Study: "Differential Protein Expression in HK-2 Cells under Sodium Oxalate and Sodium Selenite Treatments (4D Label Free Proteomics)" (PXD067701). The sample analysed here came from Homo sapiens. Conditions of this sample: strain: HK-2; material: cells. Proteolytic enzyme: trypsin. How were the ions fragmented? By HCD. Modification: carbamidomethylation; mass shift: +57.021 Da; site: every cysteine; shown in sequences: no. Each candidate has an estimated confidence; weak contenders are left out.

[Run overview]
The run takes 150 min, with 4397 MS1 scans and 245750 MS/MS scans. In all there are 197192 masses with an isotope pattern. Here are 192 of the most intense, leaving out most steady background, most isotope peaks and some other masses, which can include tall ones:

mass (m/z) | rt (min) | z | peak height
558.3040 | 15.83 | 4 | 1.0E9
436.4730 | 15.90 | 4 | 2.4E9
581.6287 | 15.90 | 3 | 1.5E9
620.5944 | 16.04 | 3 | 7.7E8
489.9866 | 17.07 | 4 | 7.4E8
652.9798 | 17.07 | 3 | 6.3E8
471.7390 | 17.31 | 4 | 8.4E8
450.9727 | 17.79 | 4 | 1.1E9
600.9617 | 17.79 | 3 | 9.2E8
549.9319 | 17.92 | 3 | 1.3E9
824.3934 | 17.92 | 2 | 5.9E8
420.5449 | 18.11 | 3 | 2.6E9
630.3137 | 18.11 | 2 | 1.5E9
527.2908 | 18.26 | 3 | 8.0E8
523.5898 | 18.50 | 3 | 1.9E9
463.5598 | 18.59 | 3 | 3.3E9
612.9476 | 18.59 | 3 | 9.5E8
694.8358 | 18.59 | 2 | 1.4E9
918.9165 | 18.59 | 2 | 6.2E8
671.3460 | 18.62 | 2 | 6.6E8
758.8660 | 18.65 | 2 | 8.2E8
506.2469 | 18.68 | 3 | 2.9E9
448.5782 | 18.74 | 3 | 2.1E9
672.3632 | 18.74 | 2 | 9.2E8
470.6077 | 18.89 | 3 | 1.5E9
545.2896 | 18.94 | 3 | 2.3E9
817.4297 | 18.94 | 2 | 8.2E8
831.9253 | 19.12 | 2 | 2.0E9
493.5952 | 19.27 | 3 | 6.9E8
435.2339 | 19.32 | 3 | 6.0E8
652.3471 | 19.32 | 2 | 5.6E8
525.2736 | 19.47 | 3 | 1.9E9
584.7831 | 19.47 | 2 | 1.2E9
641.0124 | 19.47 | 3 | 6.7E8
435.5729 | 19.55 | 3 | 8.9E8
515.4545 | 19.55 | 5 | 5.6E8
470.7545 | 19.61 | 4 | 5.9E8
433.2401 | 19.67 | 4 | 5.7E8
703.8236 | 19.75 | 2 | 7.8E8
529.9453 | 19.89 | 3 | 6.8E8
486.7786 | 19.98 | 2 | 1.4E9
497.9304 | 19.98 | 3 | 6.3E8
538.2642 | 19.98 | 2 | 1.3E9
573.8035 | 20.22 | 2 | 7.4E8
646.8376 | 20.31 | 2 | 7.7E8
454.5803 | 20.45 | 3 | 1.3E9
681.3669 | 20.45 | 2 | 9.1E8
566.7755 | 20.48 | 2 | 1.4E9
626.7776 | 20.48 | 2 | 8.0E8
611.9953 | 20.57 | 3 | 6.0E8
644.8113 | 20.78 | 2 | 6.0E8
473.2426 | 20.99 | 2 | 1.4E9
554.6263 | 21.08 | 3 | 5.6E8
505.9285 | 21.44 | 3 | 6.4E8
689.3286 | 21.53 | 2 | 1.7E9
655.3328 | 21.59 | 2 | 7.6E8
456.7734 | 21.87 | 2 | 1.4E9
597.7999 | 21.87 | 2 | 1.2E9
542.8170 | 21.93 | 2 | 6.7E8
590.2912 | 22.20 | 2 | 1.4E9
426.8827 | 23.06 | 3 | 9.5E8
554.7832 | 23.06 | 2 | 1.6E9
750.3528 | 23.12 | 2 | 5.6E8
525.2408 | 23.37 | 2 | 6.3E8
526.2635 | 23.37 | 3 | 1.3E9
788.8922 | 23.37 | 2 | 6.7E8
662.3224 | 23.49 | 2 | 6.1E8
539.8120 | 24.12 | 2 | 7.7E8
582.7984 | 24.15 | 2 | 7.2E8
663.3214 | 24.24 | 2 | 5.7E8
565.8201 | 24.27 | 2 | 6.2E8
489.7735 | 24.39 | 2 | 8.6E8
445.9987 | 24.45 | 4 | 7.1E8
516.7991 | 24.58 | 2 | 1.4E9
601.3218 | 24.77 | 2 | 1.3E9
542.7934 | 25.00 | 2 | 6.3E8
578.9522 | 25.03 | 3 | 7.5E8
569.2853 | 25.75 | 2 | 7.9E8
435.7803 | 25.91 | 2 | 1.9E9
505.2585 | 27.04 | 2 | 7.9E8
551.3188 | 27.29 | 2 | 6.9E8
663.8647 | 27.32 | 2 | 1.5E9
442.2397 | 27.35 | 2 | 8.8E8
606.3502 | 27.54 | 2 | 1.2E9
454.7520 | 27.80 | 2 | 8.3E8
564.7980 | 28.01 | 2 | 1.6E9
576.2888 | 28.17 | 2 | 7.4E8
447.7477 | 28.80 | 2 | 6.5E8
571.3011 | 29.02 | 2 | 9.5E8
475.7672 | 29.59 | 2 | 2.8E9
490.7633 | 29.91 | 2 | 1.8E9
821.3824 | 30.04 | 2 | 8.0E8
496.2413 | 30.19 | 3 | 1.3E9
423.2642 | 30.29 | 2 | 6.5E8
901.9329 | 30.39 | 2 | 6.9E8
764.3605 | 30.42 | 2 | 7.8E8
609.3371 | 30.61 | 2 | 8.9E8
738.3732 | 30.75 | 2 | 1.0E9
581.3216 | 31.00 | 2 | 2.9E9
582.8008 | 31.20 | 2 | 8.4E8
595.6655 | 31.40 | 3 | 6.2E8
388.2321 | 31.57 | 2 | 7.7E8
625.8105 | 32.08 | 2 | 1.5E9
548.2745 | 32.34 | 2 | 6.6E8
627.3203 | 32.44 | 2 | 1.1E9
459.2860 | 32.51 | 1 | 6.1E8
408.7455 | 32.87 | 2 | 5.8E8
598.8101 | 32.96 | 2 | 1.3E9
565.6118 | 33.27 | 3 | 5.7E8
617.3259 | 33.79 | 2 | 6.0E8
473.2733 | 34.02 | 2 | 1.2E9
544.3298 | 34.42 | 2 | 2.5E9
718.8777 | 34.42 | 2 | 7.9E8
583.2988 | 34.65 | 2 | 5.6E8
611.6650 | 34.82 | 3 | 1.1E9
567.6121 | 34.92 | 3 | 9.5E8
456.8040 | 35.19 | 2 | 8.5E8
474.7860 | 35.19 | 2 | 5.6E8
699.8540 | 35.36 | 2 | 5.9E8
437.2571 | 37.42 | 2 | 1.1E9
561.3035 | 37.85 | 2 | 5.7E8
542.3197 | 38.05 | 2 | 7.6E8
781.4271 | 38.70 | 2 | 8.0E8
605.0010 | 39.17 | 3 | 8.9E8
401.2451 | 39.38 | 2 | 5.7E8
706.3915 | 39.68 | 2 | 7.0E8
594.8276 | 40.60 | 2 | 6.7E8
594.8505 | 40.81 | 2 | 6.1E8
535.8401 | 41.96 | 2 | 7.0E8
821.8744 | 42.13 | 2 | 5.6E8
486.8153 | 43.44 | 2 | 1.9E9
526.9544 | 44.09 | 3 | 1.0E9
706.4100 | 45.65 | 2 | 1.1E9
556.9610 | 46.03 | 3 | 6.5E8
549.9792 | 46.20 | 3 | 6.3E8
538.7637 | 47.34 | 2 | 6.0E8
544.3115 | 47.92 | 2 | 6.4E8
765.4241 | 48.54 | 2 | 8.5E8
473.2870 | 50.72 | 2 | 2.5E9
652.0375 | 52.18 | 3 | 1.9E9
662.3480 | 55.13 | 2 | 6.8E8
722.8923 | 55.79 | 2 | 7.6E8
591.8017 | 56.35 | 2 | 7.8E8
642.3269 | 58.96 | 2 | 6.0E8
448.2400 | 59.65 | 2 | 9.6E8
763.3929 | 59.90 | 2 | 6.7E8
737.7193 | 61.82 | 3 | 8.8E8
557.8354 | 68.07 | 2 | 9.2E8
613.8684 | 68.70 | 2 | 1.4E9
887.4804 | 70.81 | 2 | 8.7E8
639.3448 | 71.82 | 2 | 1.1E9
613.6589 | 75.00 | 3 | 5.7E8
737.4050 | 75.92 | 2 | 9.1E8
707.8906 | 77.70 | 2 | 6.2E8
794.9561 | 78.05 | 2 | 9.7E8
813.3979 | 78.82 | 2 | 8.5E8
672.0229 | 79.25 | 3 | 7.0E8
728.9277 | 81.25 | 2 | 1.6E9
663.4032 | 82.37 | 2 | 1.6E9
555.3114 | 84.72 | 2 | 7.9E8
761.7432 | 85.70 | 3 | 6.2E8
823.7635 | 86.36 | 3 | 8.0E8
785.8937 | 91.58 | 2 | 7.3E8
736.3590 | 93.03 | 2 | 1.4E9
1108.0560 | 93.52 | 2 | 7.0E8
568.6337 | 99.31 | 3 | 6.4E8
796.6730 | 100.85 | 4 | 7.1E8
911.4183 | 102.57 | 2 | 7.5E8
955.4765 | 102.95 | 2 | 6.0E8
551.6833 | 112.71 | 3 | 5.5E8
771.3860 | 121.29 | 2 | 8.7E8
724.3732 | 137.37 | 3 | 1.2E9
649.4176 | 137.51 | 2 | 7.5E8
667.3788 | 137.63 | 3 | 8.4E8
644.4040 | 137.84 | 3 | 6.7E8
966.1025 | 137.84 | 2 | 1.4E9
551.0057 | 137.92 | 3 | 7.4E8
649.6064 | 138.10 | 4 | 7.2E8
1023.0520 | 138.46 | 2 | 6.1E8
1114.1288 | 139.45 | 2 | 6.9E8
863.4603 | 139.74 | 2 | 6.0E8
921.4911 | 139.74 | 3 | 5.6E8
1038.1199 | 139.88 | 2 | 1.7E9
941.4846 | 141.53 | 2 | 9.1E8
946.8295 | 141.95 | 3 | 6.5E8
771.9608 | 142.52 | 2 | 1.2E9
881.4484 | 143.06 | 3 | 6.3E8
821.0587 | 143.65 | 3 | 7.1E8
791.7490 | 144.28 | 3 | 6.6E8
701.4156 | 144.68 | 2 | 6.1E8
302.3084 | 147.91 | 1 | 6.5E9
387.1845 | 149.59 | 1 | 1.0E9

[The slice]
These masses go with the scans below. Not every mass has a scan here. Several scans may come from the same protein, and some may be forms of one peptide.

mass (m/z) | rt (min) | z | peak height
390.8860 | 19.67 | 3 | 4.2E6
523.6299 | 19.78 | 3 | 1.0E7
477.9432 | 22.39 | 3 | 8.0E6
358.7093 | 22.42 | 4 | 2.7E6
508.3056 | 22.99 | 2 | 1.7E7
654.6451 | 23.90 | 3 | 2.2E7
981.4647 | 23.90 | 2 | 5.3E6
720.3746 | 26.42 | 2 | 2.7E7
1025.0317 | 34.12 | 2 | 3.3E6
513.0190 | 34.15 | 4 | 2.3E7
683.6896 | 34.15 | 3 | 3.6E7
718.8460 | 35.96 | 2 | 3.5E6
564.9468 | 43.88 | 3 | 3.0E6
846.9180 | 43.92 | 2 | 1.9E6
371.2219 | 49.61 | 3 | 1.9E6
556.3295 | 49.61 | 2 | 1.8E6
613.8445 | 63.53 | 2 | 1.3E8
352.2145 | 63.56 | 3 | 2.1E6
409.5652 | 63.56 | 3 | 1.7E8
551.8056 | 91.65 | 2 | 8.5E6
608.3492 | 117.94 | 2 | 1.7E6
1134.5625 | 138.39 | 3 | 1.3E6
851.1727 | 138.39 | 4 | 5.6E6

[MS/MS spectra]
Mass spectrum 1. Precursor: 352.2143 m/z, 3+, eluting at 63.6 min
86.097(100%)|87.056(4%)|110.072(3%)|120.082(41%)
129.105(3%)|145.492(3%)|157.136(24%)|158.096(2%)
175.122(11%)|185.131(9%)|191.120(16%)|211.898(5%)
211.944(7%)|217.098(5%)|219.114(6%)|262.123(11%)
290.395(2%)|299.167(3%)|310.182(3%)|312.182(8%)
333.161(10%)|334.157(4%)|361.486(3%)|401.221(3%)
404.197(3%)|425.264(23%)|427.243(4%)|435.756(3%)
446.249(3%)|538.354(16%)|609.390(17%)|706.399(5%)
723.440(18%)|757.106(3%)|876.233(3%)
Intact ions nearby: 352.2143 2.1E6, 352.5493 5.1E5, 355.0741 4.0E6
Interpretation: LAFNALIHR (prob. 0.99)
From: Alpha-actinin-4 (ACTN4, O43707) (or a close relative)
Ion assignments: 86.097 [L/I immonium], 87.056 [N immonium], 110.072 [H immonium], 120.082 [F immonium], 157.136 [a2], 158.096 [y1-NH3], 175.122 [y1], 185.131 [b2], 191.120 [internal AF-CO], 219.114 [internal AF], 262.123 [internal FN], 312.182 [y2], 333.161 [internal AFN], 404.197 [internal AFNA], 425.264 [y3], 427.243 [y7-NH3++], 435.756 [y7++], 446.249 [b4], 538.354 [y4], 609.390 [y5], 706.399 [y6-NH3], 723.440 [y6]

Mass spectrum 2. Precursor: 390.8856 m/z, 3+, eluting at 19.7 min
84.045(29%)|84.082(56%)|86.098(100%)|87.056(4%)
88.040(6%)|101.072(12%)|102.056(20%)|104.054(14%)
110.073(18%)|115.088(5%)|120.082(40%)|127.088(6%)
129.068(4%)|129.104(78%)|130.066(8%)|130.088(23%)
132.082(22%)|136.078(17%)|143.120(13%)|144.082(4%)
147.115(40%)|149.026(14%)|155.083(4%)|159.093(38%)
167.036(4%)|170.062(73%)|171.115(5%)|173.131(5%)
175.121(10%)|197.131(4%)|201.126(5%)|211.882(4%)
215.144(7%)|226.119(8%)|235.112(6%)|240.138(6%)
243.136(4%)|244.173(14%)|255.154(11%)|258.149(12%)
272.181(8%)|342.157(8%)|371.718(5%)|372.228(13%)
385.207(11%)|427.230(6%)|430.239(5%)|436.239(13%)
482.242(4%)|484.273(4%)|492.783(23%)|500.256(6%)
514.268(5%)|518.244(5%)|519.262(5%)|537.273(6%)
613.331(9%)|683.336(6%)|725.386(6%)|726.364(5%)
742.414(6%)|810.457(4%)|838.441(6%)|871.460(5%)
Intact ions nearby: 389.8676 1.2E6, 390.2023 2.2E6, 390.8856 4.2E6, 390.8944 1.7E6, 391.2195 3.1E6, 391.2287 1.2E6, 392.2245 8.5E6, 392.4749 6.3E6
Interpretation: WLEDRVPQK (prob. 0.99)
From: Alpha-actinin-4 (ACTN4, O43707)
Ion assignments: 84.045 [E-H2O immonium], 84.082 [K-NH3 immonium], 86.098 [L/I immonium], 88.040 [D immonium], 101.072 [Q immonium], 102.056 [E immonium], 129.104 [y1-H2O], 130.088 [y1-NH3], 147.115 [y1], 159.093 [W immonium], 258.149 [y2-NH3], 272.181 [a2], 371.718 [y6++], 372.228 [y3], 385.207 [precursor-NH3+++], 427.230 [y7-H2O++], 436.239 [y7++], 484.273 [y8-NH3++], 492.783 [y8++], 514.268 [internal LEDR], 871.460 [y7]

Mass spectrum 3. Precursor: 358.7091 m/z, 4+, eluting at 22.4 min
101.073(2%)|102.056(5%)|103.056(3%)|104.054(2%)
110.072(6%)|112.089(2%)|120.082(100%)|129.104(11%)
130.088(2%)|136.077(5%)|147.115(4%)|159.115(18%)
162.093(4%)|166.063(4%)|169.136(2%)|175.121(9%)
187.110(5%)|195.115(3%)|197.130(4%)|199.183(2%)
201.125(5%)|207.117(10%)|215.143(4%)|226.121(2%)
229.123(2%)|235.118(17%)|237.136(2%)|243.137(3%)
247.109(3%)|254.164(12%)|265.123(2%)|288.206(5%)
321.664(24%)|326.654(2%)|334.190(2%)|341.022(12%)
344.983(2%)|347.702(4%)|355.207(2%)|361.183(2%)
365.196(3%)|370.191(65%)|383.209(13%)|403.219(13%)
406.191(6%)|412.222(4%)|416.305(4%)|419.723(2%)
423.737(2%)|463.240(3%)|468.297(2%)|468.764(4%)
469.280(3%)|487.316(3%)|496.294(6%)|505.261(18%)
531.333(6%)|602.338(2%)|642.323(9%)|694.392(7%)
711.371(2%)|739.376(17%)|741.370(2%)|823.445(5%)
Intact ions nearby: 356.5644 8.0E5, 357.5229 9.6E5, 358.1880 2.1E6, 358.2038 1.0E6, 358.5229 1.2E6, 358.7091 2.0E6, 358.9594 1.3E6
Interpretation: RPELIEYDKLR (prob. 0.99)
From: Alpha-actinin-4 (ACTN4, O43707)
Ion assignments: 102.056 [E immonium], 112.089 [R-NH3 immonium], 136.077 [Y immonium], 175.121 [y1], 237.136 [b2-NH3], 254.164 [b2], 288.206 [y2], 347.702 [y5++], 355.207 [a3], 365.196 [b3-H2O], 383.209 [b3], 403.219 [y6-H2O++], 412.222 [y6++], 416.305 [y3], 468.297 [a4], 468.764 [y7++], 496.294 [b4], 531.333 [y4], 694.392 [y5], 823.445 [y6]

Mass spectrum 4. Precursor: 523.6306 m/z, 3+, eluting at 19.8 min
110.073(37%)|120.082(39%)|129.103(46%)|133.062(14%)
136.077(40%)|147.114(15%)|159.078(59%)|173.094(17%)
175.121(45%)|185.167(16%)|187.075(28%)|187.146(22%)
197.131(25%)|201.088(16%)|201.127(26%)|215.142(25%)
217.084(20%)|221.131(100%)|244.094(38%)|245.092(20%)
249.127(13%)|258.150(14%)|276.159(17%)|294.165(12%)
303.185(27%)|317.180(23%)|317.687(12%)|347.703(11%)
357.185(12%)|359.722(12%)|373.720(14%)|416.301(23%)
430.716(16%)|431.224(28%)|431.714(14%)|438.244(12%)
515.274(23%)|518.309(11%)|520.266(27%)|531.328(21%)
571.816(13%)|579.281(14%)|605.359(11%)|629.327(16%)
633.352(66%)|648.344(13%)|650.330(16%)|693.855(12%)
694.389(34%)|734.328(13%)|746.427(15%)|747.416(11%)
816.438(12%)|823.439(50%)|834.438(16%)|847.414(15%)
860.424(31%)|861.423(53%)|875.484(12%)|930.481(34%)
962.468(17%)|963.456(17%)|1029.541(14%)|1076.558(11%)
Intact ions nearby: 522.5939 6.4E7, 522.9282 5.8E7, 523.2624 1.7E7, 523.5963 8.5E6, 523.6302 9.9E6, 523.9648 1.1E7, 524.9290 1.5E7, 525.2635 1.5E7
Relative to scan 3, this peptide measures about 137.06 Da heavier. Recurring here: scan 3's y1, y3, y4, y5, y5++ and y6. Moved by the same mass: that scan's b3 to 520.266 (b4 here), b4 to 633.352 (b5 here).
Interpretation: HRPELIEYDKLR (prob. 0.99)
From: Alpha-actinin-4 (ACTN4, O43707)
Ion assignments: 110.073 [H immonium], 136.077 [Y immonium], 175.121 [y1], 276.159 [b2-H2O], 294.165 [b2], 317.180 [b5++], 347.703 [y5++], 373.720 [b6++], 416.301 [y3], 438.244 [b7++], 520.266 [b4], 531.328 [y4], 605.359 [a5], 633.352 [b5], 694.389 [y5], 746.427 [b6], 823.439 [y6], 875.484 [b7]

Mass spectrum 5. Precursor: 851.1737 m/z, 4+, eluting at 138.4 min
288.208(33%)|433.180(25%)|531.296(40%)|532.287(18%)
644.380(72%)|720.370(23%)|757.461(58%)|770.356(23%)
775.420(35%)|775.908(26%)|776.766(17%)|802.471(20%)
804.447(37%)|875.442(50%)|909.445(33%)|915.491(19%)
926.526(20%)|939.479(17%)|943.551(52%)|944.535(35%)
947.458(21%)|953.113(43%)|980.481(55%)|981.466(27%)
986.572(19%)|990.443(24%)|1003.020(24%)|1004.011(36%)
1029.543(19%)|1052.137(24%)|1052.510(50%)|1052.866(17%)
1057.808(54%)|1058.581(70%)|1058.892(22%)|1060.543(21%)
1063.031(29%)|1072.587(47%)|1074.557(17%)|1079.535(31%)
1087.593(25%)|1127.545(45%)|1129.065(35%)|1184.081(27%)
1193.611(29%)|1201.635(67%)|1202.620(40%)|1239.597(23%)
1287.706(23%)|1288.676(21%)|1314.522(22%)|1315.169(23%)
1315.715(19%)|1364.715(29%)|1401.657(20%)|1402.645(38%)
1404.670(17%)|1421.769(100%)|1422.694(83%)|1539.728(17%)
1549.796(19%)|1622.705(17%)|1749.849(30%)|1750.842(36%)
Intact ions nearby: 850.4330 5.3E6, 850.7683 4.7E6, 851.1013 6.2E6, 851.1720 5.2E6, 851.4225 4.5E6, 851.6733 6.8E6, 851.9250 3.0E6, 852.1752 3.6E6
Interpretation: MVSDINNGWQHLEQAEKGYEEWLLNEIR (prob. 0.99)
From: Alpha-actinin-4 (ACTN4, O43707)
Ion assignments: 288.208 [y2], 433.180 [b4], 531.296 [y4], 644.380 [y5], 757.461 [y6], 775.420 [y12++], 875.442 [y14++], 926.526 [y7-NH3], 939.479 [y15++], 943.551 [y7], 1004.011 [y16++], 1060.543 [y17++], 1072.587 [y8], 1129.065 [y18++], 1184.081 [y19-H2O++], 1201.635 [y9], 1364.715 [y10], 1404.670 [y11-NH3], 1549.796 [y12], 1749.849 [y14], 1750.842 [y14 isotope]

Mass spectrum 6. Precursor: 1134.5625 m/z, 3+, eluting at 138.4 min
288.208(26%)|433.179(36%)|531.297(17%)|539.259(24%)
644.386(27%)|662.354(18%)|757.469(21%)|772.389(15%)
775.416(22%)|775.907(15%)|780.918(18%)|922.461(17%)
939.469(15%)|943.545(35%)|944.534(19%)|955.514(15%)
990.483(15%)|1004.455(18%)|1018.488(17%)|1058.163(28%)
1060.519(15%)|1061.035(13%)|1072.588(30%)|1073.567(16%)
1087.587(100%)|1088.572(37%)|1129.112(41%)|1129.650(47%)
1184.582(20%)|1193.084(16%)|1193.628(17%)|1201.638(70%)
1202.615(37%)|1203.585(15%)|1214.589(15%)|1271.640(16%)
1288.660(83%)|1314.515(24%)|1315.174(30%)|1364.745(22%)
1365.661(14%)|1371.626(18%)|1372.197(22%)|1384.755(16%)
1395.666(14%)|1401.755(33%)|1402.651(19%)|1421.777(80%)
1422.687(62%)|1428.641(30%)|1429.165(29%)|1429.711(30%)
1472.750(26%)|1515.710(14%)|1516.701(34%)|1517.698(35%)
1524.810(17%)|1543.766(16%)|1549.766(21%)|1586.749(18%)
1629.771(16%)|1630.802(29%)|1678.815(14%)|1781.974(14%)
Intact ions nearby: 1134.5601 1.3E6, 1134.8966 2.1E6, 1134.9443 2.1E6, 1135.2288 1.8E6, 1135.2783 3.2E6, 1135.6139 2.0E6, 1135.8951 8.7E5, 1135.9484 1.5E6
The same neutral mass as scan 5, in a different charge state and at about the same time. Shared peaks include that scan's y5, y6, y7, y8, y9, y12++, y15++ and y17++.
Interpretation: MVSDINNGWQHLEQAEKGYEEWLLNEIR (prob. 0.90)
From: Alpha-actinin-4 (ACTN4, O43707)
Ion assignments: 288.208 [y2], 433.179 [b4], 531.297 [y4], 644.386 [y5], 757.469 [y6], 775.416 [y12++], 939.469 [y15++], 943.545 [y7], 1060.519 [y17++], 1072.588 [y8], 1184.582 [y9-NH3], 1193.084 [y19++], 1201.638 [y9], 1395.666 [b12], 1678.815 [y13]

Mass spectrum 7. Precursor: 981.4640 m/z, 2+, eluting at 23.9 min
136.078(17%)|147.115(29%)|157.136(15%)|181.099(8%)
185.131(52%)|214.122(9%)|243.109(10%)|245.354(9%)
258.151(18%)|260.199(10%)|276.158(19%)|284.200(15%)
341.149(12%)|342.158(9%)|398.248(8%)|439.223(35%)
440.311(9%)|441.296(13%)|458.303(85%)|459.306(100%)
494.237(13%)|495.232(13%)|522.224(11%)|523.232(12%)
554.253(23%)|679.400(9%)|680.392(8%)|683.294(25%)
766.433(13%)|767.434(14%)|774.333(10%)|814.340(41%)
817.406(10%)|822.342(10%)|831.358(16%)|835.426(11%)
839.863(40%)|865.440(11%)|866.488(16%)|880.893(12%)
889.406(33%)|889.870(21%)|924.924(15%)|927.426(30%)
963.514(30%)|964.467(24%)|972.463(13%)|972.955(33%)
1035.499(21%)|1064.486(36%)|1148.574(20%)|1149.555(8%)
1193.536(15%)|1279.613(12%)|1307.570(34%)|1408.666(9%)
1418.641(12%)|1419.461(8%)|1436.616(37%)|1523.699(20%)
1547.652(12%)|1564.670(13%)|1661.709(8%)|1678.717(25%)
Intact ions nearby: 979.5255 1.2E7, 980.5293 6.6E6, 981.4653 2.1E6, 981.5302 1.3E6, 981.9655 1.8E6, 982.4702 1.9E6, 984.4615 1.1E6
Interpretation: LAVNQENEHLMEDYEK (prob. 0.99)
From: Alpha-actinin-4 (ACTN4, O43707)
Ion assignments: 136.078 [Y immonium], 147.115 [y1], 157.136 [a2], 185.131 [b2], 214.122 [internal VN], 243.109 [internal NQ], 258.151 [y2-H2O], 276.158 [y2], 284.200 [b3], 398.248 [b4], 439.223 [y3], 554.253 [y4], 683.294 [y5], 774.333 [y12-NH3++], 814.340 [y6], 831.358 [y13-NH3++], 839.863 [y13++], 880.893 [y14-NH3++], 889.406 [y14++], 924.924 [y15++], 927.426 [y7], 972.463 [precursor-H2O++], 972.955 [precursor-NH3++], 1035.499 [b9], 1064.486 [y8], 1148.574 [b10], 1193.536 [y9], 1279.613 [b11], 1307.570 [y10], 1408.666 [b12], 1436.616 [y11], 1523.699 [b13], 1547.652 [y12-NH3], 1564.670 [y12], 1661.709 [y13-NH3], 1678.717 [y13]

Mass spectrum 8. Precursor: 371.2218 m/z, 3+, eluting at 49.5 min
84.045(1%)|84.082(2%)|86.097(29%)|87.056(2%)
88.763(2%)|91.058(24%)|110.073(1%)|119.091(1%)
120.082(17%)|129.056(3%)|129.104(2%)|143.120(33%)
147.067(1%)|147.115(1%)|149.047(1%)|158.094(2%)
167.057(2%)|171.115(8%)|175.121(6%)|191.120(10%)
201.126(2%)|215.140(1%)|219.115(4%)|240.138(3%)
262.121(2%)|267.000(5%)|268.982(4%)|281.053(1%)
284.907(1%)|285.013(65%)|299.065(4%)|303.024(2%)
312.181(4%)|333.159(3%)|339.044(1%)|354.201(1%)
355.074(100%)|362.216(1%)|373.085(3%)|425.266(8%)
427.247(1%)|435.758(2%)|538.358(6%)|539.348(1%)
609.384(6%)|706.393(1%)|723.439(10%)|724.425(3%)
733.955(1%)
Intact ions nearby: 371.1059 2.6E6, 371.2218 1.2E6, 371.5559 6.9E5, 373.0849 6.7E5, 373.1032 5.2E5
Compared with scan 1, this peptide measures about 57.02 Da heavier. Shared peaks include that scan's y1, y2, y3, y4, y5, y6 and y7++.
Interpretation: GLAFNALIHR (prob. 0.99)
From: Alpha-actinin-4 (ACTN4, O43707) (or a close relative)
Ion assignments: 86.097 [L/I immonium], 87.056 [N immonium], 110.073 [H immonium], 120.082 [F immonium], 143.120 [a2], 158.094 [y1-NH3], 171.115 [b2], 175.121 [y1], 312.181 [y2], 333.159 [internal AFN], 362.216 [y6++], 425.266 [y3], 427.247 [y7-NH3++], 435.758 [y7++], 538.358 [y4], 609.384 [y5], 706.393 [y6-NH3], 723.439 [y6]

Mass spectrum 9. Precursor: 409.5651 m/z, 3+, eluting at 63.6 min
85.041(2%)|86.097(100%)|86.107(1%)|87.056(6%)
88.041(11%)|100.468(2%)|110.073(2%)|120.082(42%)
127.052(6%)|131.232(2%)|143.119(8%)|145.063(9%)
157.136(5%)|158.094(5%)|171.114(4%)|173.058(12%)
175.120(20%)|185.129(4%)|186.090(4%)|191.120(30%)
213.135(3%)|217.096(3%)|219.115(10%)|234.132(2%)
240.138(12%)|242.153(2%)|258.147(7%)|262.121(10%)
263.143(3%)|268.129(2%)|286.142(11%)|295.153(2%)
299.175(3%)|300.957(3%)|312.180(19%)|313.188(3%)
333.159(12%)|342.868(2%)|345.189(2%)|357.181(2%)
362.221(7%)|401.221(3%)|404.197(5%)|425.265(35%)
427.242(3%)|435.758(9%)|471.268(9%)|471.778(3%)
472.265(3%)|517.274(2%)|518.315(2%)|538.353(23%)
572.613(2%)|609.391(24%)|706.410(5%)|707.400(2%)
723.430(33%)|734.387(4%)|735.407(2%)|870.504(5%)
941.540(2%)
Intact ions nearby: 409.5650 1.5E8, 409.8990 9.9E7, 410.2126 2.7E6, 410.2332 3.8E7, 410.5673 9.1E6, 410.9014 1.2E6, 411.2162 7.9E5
Relative to scan 8, the neutral mass is about 115.03 Da heavier. Recurring here: scan 8's y1, y2, y3, y4, y5, y6, y6++ and y7++. Moved by the same mass: scan 8's b2 to 286.142 (b3 here).
Interpretation: DGLAFNALIHR (prob. 0.99)
From: Alpha-actinin-4 (ACTN4, O43707) (or a close relative)
Ion assignments: 86.097 [L/I immonium], 87.056 [N immonium], 88.041 [a1], 110.073 [H immonium], 120.082 [F immonium], 143.119 [internal GL-CO], 145.063 [a2], 157.136 [internal LA-CO], 158.094 [y1-NH3], 171.114 [internal GL], 173.058 [b2], 175.120 [y1], 185.129 [internal LA], 186.090 [internal NA], 191.120 [internal AF-CO], 213.135 [y3++], 219.115 [internal AF], 242.153 [internal GLA], 258.147 [a3], 262.121 [internal FN], 268.129 [b3-H2O], 286.142 [b3], 295.153 [y2-NH3], 299.175 [internal NAL], 312.180 [y2], 333.159 [internal AFN], 357.181 [b4], 362.221 [y6++], 404.197 [internal AFNA], 425.265 [y3], 427.242 [y7-NH3++], 435.758 [y7++], 471.268 [y8++], 538.353 [y4], 609.391 [y5], 706.410 [y6-NH3], 723.430 [y6], 870.504 [y7], 941.540 [y8]

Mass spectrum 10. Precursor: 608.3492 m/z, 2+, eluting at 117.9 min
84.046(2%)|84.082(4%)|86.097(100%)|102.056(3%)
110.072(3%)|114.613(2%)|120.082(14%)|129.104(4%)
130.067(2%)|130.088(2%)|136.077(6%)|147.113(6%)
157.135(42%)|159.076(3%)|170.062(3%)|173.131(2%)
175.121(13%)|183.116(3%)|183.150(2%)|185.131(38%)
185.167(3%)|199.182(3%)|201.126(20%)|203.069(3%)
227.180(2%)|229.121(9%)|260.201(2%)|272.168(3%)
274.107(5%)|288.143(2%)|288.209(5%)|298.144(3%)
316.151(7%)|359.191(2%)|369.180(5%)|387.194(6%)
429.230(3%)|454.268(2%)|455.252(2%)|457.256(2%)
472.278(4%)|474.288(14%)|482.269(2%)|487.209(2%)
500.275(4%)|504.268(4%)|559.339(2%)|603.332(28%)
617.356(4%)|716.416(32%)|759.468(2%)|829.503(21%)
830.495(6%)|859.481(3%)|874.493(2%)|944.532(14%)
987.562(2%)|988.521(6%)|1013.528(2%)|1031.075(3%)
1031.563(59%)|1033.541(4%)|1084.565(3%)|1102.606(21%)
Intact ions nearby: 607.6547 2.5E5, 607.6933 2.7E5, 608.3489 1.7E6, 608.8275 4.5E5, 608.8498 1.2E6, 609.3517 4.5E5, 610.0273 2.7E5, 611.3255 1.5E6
Interpretation: LASDLLEWIR (prob. 0.99)
From: Alpha-actinin-4 (ACTN4, O43707) (or a close relative)
Ion assignments: 84.046 [E-H2O immonium], 86.097 [L/I immonium], 102.056 [E immonium], 157.135 [a2], 159.076 [internal AS], 175.121 [y1], 185.131 [b2], 199.182 [internal LL-CO], 201.126 [internal DL-CO], 203.069 [internal SD], 227.180 [internal LL], 229.121 [internal DL], 274.107 [internal ASD], 288.209 [y2], 369.180 [b4-H2O], 387.194 [b4], 474.288 [y3], 482.269 [b5-H2O], 500.275 [b5], 603.332 [y4], 716.416 [y5], 829.503 [y6], 944.532 [y7], 1031.563 [y8], 1102.606 [y9]

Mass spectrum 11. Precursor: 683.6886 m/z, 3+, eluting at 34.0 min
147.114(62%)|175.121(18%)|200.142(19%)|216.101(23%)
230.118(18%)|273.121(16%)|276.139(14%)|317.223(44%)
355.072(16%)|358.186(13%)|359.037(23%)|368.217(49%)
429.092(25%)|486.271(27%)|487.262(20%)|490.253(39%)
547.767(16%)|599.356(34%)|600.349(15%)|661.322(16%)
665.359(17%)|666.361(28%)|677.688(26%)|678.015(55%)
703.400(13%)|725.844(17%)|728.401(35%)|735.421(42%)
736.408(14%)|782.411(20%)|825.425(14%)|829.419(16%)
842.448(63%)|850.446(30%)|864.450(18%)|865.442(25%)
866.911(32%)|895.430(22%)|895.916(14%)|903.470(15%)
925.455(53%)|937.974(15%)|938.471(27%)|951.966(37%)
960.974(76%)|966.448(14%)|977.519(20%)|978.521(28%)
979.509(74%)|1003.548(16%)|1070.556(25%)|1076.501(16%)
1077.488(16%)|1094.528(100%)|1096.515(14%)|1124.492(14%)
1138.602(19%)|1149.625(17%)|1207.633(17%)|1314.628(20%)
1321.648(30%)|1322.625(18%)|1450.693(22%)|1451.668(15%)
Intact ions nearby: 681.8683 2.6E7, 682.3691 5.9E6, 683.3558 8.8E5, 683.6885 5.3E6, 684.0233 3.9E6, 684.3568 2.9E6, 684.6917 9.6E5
Interpretation: KAGTQIENIDEDFRDGLK (prob. 0.99)
From: Alpha-actinin-4 (ACTN4, O43707)
Ion assignments: 147.114 [y1], 200.142 [b2], 317.223 [y3], 368.217 [y6++], 486.271 [b5], 490.253 [y8++], 547.767 [y9++], 599.356 [b6], 661.322 [y11++], 677.688 [precursor-H2O+++], 678.015 [precursor-NH3+++], 725.844 [y12++], 728.401 [b7], 735.421 [y6], 825.425 [b8-NH3], 842.448 [b8], 850.446 [y7], 866.911 [b15++], 895.430 [b16++], 925.455 [y16++], 951.966 [b17++], 960.974 [y17++], 979.509 [y8], 1070.556 [b10], 1076.501 [y9-H2O], 1077.488 [y9-NH3], 1094.528 [y9], 1314.628 [b12], 1321.648 [y11], 1450.693 [y12]

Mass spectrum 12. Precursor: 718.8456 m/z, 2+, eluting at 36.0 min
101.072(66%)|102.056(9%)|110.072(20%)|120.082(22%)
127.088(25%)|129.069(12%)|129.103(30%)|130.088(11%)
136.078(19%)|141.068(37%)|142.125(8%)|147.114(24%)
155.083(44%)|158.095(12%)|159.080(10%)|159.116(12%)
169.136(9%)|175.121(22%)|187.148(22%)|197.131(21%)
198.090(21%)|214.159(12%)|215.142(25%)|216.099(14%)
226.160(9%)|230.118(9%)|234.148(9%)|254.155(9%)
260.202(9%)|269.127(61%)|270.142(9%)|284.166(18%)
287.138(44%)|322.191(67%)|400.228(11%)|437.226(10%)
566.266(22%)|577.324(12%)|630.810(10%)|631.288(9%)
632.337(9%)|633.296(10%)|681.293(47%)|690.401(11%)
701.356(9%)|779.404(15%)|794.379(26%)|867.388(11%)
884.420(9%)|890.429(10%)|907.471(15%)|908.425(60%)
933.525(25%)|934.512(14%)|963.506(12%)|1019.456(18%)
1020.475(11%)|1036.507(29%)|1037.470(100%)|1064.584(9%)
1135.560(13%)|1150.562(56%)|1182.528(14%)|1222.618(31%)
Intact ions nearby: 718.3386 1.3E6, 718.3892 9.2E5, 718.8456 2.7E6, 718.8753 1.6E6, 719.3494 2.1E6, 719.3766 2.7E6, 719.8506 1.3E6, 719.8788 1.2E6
Interpretation: GTQIENIDEDFR (prob. 0.99)
From: Alpha-actinin-4 (ACTN4, O43707)
Ion assignments: 101.072 [Q immonium], 102.056 [E immonium], 120.082 [F immonium], 141.068 [b2-H2O], 158.095 [y1-NH3], 159.080 [b2], 175.121 [y1], 269.127 [b3-H2O], 287.138 [b3], 322.191 [y2], 400.228 [b4], 437.226 [y3], 566.266 [y4], 630.810 [y10-H2O++], 681.293 [y5], 794.379 [y6], 908.425 [y7], 1019.456 [y8-H2O], 1037.470 [y8], 1150.562 [y9]

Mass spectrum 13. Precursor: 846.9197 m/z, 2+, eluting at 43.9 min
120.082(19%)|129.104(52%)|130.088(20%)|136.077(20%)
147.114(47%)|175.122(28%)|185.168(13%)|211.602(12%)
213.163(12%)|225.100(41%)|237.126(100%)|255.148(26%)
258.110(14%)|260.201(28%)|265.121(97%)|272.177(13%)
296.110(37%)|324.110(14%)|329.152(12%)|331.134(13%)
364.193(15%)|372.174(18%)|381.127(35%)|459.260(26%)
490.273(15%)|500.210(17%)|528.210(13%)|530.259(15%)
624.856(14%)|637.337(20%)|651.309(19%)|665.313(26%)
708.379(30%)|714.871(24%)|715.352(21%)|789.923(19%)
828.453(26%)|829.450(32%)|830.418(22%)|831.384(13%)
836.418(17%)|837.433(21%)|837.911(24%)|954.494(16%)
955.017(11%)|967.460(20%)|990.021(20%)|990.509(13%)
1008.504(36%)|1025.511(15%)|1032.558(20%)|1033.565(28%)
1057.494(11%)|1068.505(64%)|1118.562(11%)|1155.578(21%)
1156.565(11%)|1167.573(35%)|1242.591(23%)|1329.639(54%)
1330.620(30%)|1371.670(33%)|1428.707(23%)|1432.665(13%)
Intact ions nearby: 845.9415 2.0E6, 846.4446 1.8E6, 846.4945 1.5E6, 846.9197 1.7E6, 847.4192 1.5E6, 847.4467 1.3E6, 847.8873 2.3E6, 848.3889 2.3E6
Interpretation: TYVSSFYHAFSGAQK (prob. 0.99)
From: Alpha-actinin-4 (ACTN4, O43707) (or a close relative)
Ion assignments: 120.082 [F immonium], 129.104 [y1-H2O], 130.088 [y1-NH3], 136.077 [Y immonium], 147.114 [y1], 237.126 [a2], 265.121 [b2], 364.193 [b3], 372.174 [internal YHA], 490.273 [y5], 637.337 [y6], 665.313 [y12++], 708.379 [y7], 837.911 [precursor-H2O++], 1008.504 [y9], 1155.578 [y10], 1242.591 [y11], 1329.639 [y12], 1428.707 [y13]

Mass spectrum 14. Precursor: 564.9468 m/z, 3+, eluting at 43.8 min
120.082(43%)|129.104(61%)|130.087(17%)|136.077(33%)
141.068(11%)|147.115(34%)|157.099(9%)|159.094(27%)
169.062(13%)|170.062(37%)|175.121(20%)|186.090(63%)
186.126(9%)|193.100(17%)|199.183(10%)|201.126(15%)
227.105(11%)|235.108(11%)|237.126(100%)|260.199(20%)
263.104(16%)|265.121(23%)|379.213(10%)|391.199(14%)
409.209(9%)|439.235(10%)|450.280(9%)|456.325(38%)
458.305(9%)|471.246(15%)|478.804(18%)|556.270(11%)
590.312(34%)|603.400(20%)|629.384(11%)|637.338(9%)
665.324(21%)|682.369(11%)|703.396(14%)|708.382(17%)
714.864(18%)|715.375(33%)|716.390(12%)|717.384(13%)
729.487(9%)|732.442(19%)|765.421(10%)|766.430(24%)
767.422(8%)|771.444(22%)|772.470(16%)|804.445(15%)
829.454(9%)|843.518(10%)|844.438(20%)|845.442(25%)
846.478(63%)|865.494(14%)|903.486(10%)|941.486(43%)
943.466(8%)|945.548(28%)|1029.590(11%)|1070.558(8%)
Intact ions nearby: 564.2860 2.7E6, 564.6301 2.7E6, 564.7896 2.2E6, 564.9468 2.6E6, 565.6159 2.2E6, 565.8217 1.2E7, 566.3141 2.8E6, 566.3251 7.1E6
Same neutral mass as scan 13, in a different charge state and at about the same time. Recurring here: that scan's b2, y1, y6, y7 and y12++.
Interpretation: TYVSSFYHAFSGAQK (prob. 0.90)
From: Alpha-actinin-4 (ACTN4, O43707) (or a close relative)
Ion assignments: 120.082 [F immonium], 129.104 [y1-H2O], 130.087 [y1-NH3], 136.077 [Y immonium], 147.115 [y1], 237.126 [a2], 265.121 [b2], 637.338 [y6], 665.324 [y12++], 708.382 [y7], 714.864 [y13++], 845.442 [y8]

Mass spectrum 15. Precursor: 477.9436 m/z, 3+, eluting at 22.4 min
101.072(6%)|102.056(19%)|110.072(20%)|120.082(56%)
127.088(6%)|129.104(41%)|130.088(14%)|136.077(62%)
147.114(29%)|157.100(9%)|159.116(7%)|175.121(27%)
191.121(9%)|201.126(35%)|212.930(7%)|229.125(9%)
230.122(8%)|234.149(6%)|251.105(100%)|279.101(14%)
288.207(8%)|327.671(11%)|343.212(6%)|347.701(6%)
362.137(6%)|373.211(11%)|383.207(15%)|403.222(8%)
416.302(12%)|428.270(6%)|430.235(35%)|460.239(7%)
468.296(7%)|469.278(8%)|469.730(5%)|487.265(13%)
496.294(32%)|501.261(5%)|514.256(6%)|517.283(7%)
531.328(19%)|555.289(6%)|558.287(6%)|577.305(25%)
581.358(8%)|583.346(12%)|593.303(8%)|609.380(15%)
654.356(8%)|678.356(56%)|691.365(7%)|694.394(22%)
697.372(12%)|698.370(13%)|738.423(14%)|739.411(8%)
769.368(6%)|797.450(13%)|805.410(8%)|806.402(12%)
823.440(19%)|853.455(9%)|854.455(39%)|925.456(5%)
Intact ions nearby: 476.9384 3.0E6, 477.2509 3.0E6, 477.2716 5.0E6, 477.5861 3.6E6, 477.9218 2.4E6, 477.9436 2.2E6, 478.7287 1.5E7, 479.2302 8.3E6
Same neutral mass as scan 3, in a different charge state and at about the same time. The peaks in common include scan 3's b4, y1, y2, y3, y4, y5, y5++ and y6.
Interpretation: RPELIEYDKLR (prob. 0.99)
From: Alpha-actinin-4 (ACTN4, O43707)
Ion assignments: 102.056 [E immonium], 136.077 [Y immonium], 175.121 [y1], 288.207 [y2], 347.701 [y5++], 383.207 [b3], 403.222 [y6-H2O++], 416.302 [y3], 468.296 [a4], 496.294 [b4], 531.328 [y4], 609.380 [b5], 694.394 [y5], 738.423 [b6], 806.402 [y6-NH3], 823.440 [y6]

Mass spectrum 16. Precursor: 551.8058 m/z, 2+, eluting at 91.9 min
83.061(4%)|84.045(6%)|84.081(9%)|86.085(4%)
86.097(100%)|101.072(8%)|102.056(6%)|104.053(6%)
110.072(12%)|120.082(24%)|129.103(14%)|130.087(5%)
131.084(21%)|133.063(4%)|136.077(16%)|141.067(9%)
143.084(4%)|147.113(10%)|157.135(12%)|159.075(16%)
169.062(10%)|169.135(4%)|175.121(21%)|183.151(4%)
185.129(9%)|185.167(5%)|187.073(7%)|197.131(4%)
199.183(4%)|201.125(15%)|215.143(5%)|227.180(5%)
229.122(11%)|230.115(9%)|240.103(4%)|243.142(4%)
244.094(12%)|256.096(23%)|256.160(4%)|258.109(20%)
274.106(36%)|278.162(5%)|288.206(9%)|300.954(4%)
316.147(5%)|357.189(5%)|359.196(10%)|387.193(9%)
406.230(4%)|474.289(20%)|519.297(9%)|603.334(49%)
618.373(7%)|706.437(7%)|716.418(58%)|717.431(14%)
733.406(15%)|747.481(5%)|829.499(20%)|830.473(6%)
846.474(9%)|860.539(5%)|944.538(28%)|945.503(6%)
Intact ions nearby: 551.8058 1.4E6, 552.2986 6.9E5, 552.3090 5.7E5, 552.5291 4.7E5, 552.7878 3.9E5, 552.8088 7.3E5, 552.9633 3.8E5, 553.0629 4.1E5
Compared with scan 10, the neutral mass is about 113.09 Da lighter. Recurring here: scan 10's y1, y2, y3, y4, y5, y6 and y7. Shifted by that mass: scan 10's b4 to 274.106 (b3 here), b5 to 387.193 (b4 here).
Interpretation: ASDLLEWIR (prob. 0.99)
From: Alpha-actinin-4 (ACTN4, O43707) (or a close relative)
Ion assignments: 84.045 [E-H2O immonium], 86.097 [L/I immonium], 102.056 [E immonium], 131.084 [a2], 141.067 [b2-H2O], 159.075 [b2], 175.121 [y1], 199.183 [internal LL-CO], 201.125 [internal DL-CO], 227.180 [internal LL], 229.122 [internal DL], 256.096 [b3-H2O], 274.106 [b3], 288.206 [y2], 359.196 [a4], 387.193 [b4], 474.289 [y3], 603.334 [y4], 716.418 [y5], 829.499 [y6], 944.538 [y7]

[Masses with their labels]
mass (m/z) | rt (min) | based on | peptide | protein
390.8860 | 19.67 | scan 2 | WLEDRVPQK | ACTN4
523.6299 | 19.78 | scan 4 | HRPELIEYDKLR | ACTN4
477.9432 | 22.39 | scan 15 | RPELIEYDKLR | ACTN4
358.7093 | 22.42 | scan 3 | RPELIEYDKLR | ACTN4
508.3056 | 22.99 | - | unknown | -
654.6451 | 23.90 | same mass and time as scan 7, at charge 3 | LAVNQENEHLMEDYEK | ACTN4
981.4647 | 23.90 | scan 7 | LAVNQENEHLMEDYEK | ACTN4
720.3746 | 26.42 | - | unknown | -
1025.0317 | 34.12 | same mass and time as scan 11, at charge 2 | KAGTQIENIDEDFRDGLK | ACTN4
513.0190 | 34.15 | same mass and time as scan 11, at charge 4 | KAGTQIENIDEDFRDGLK | ACTN4
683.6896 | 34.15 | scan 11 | KAGTQIENIDEDFRDGLK | ACTN4
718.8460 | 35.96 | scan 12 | GTQIENIDEDFR | ACTN4
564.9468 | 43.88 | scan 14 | TYVSSFYHAFSGAQK | ACTN4 (or a close relative)
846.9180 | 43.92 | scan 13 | TYVSSFYHAFSGAQK | ACTN4 (or a close relative)
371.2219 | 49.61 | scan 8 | GLAFNALIHR | ACTN4 (or a close relative)
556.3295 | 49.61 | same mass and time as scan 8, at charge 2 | GLAFNALIHR | ACTN4 (or a close relative)
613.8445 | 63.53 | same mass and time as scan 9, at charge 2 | DGLAFNALIHR | ACTN4 (or a close relative)
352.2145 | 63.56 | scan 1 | LAFNALIHR | ACTN4 (or a close relative)
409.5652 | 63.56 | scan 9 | DGLAFNALIHR | ACTN4 (or a close relative)
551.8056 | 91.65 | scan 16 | ASDLLEWIR | ACTN4 (or a close relative)
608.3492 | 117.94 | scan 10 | LASDLLEWIR | ACTN4 (or a close relative)
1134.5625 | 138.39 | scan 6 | MVSDINNGWQHLEQAEKGYEEWLLNEIR | ACTN4
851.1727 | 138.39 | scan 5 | MVSDINNGWQHLEQAEKGYEEWLLNEIR | ACTN4

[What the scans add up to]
- Scans 1, 2, 3, 4, 5, 6, 7, 8, 9, 10, 11, 12, 13, 14, 15 and 16: 13 peptides of Alpha-actinin-4 (ACTN4, O43707). These scans cover residues 66-83, 194-216, 259-273, 285-310, 315-323 and 379-406 of its 911 residues. 6 of the peptides could also come from a close relative.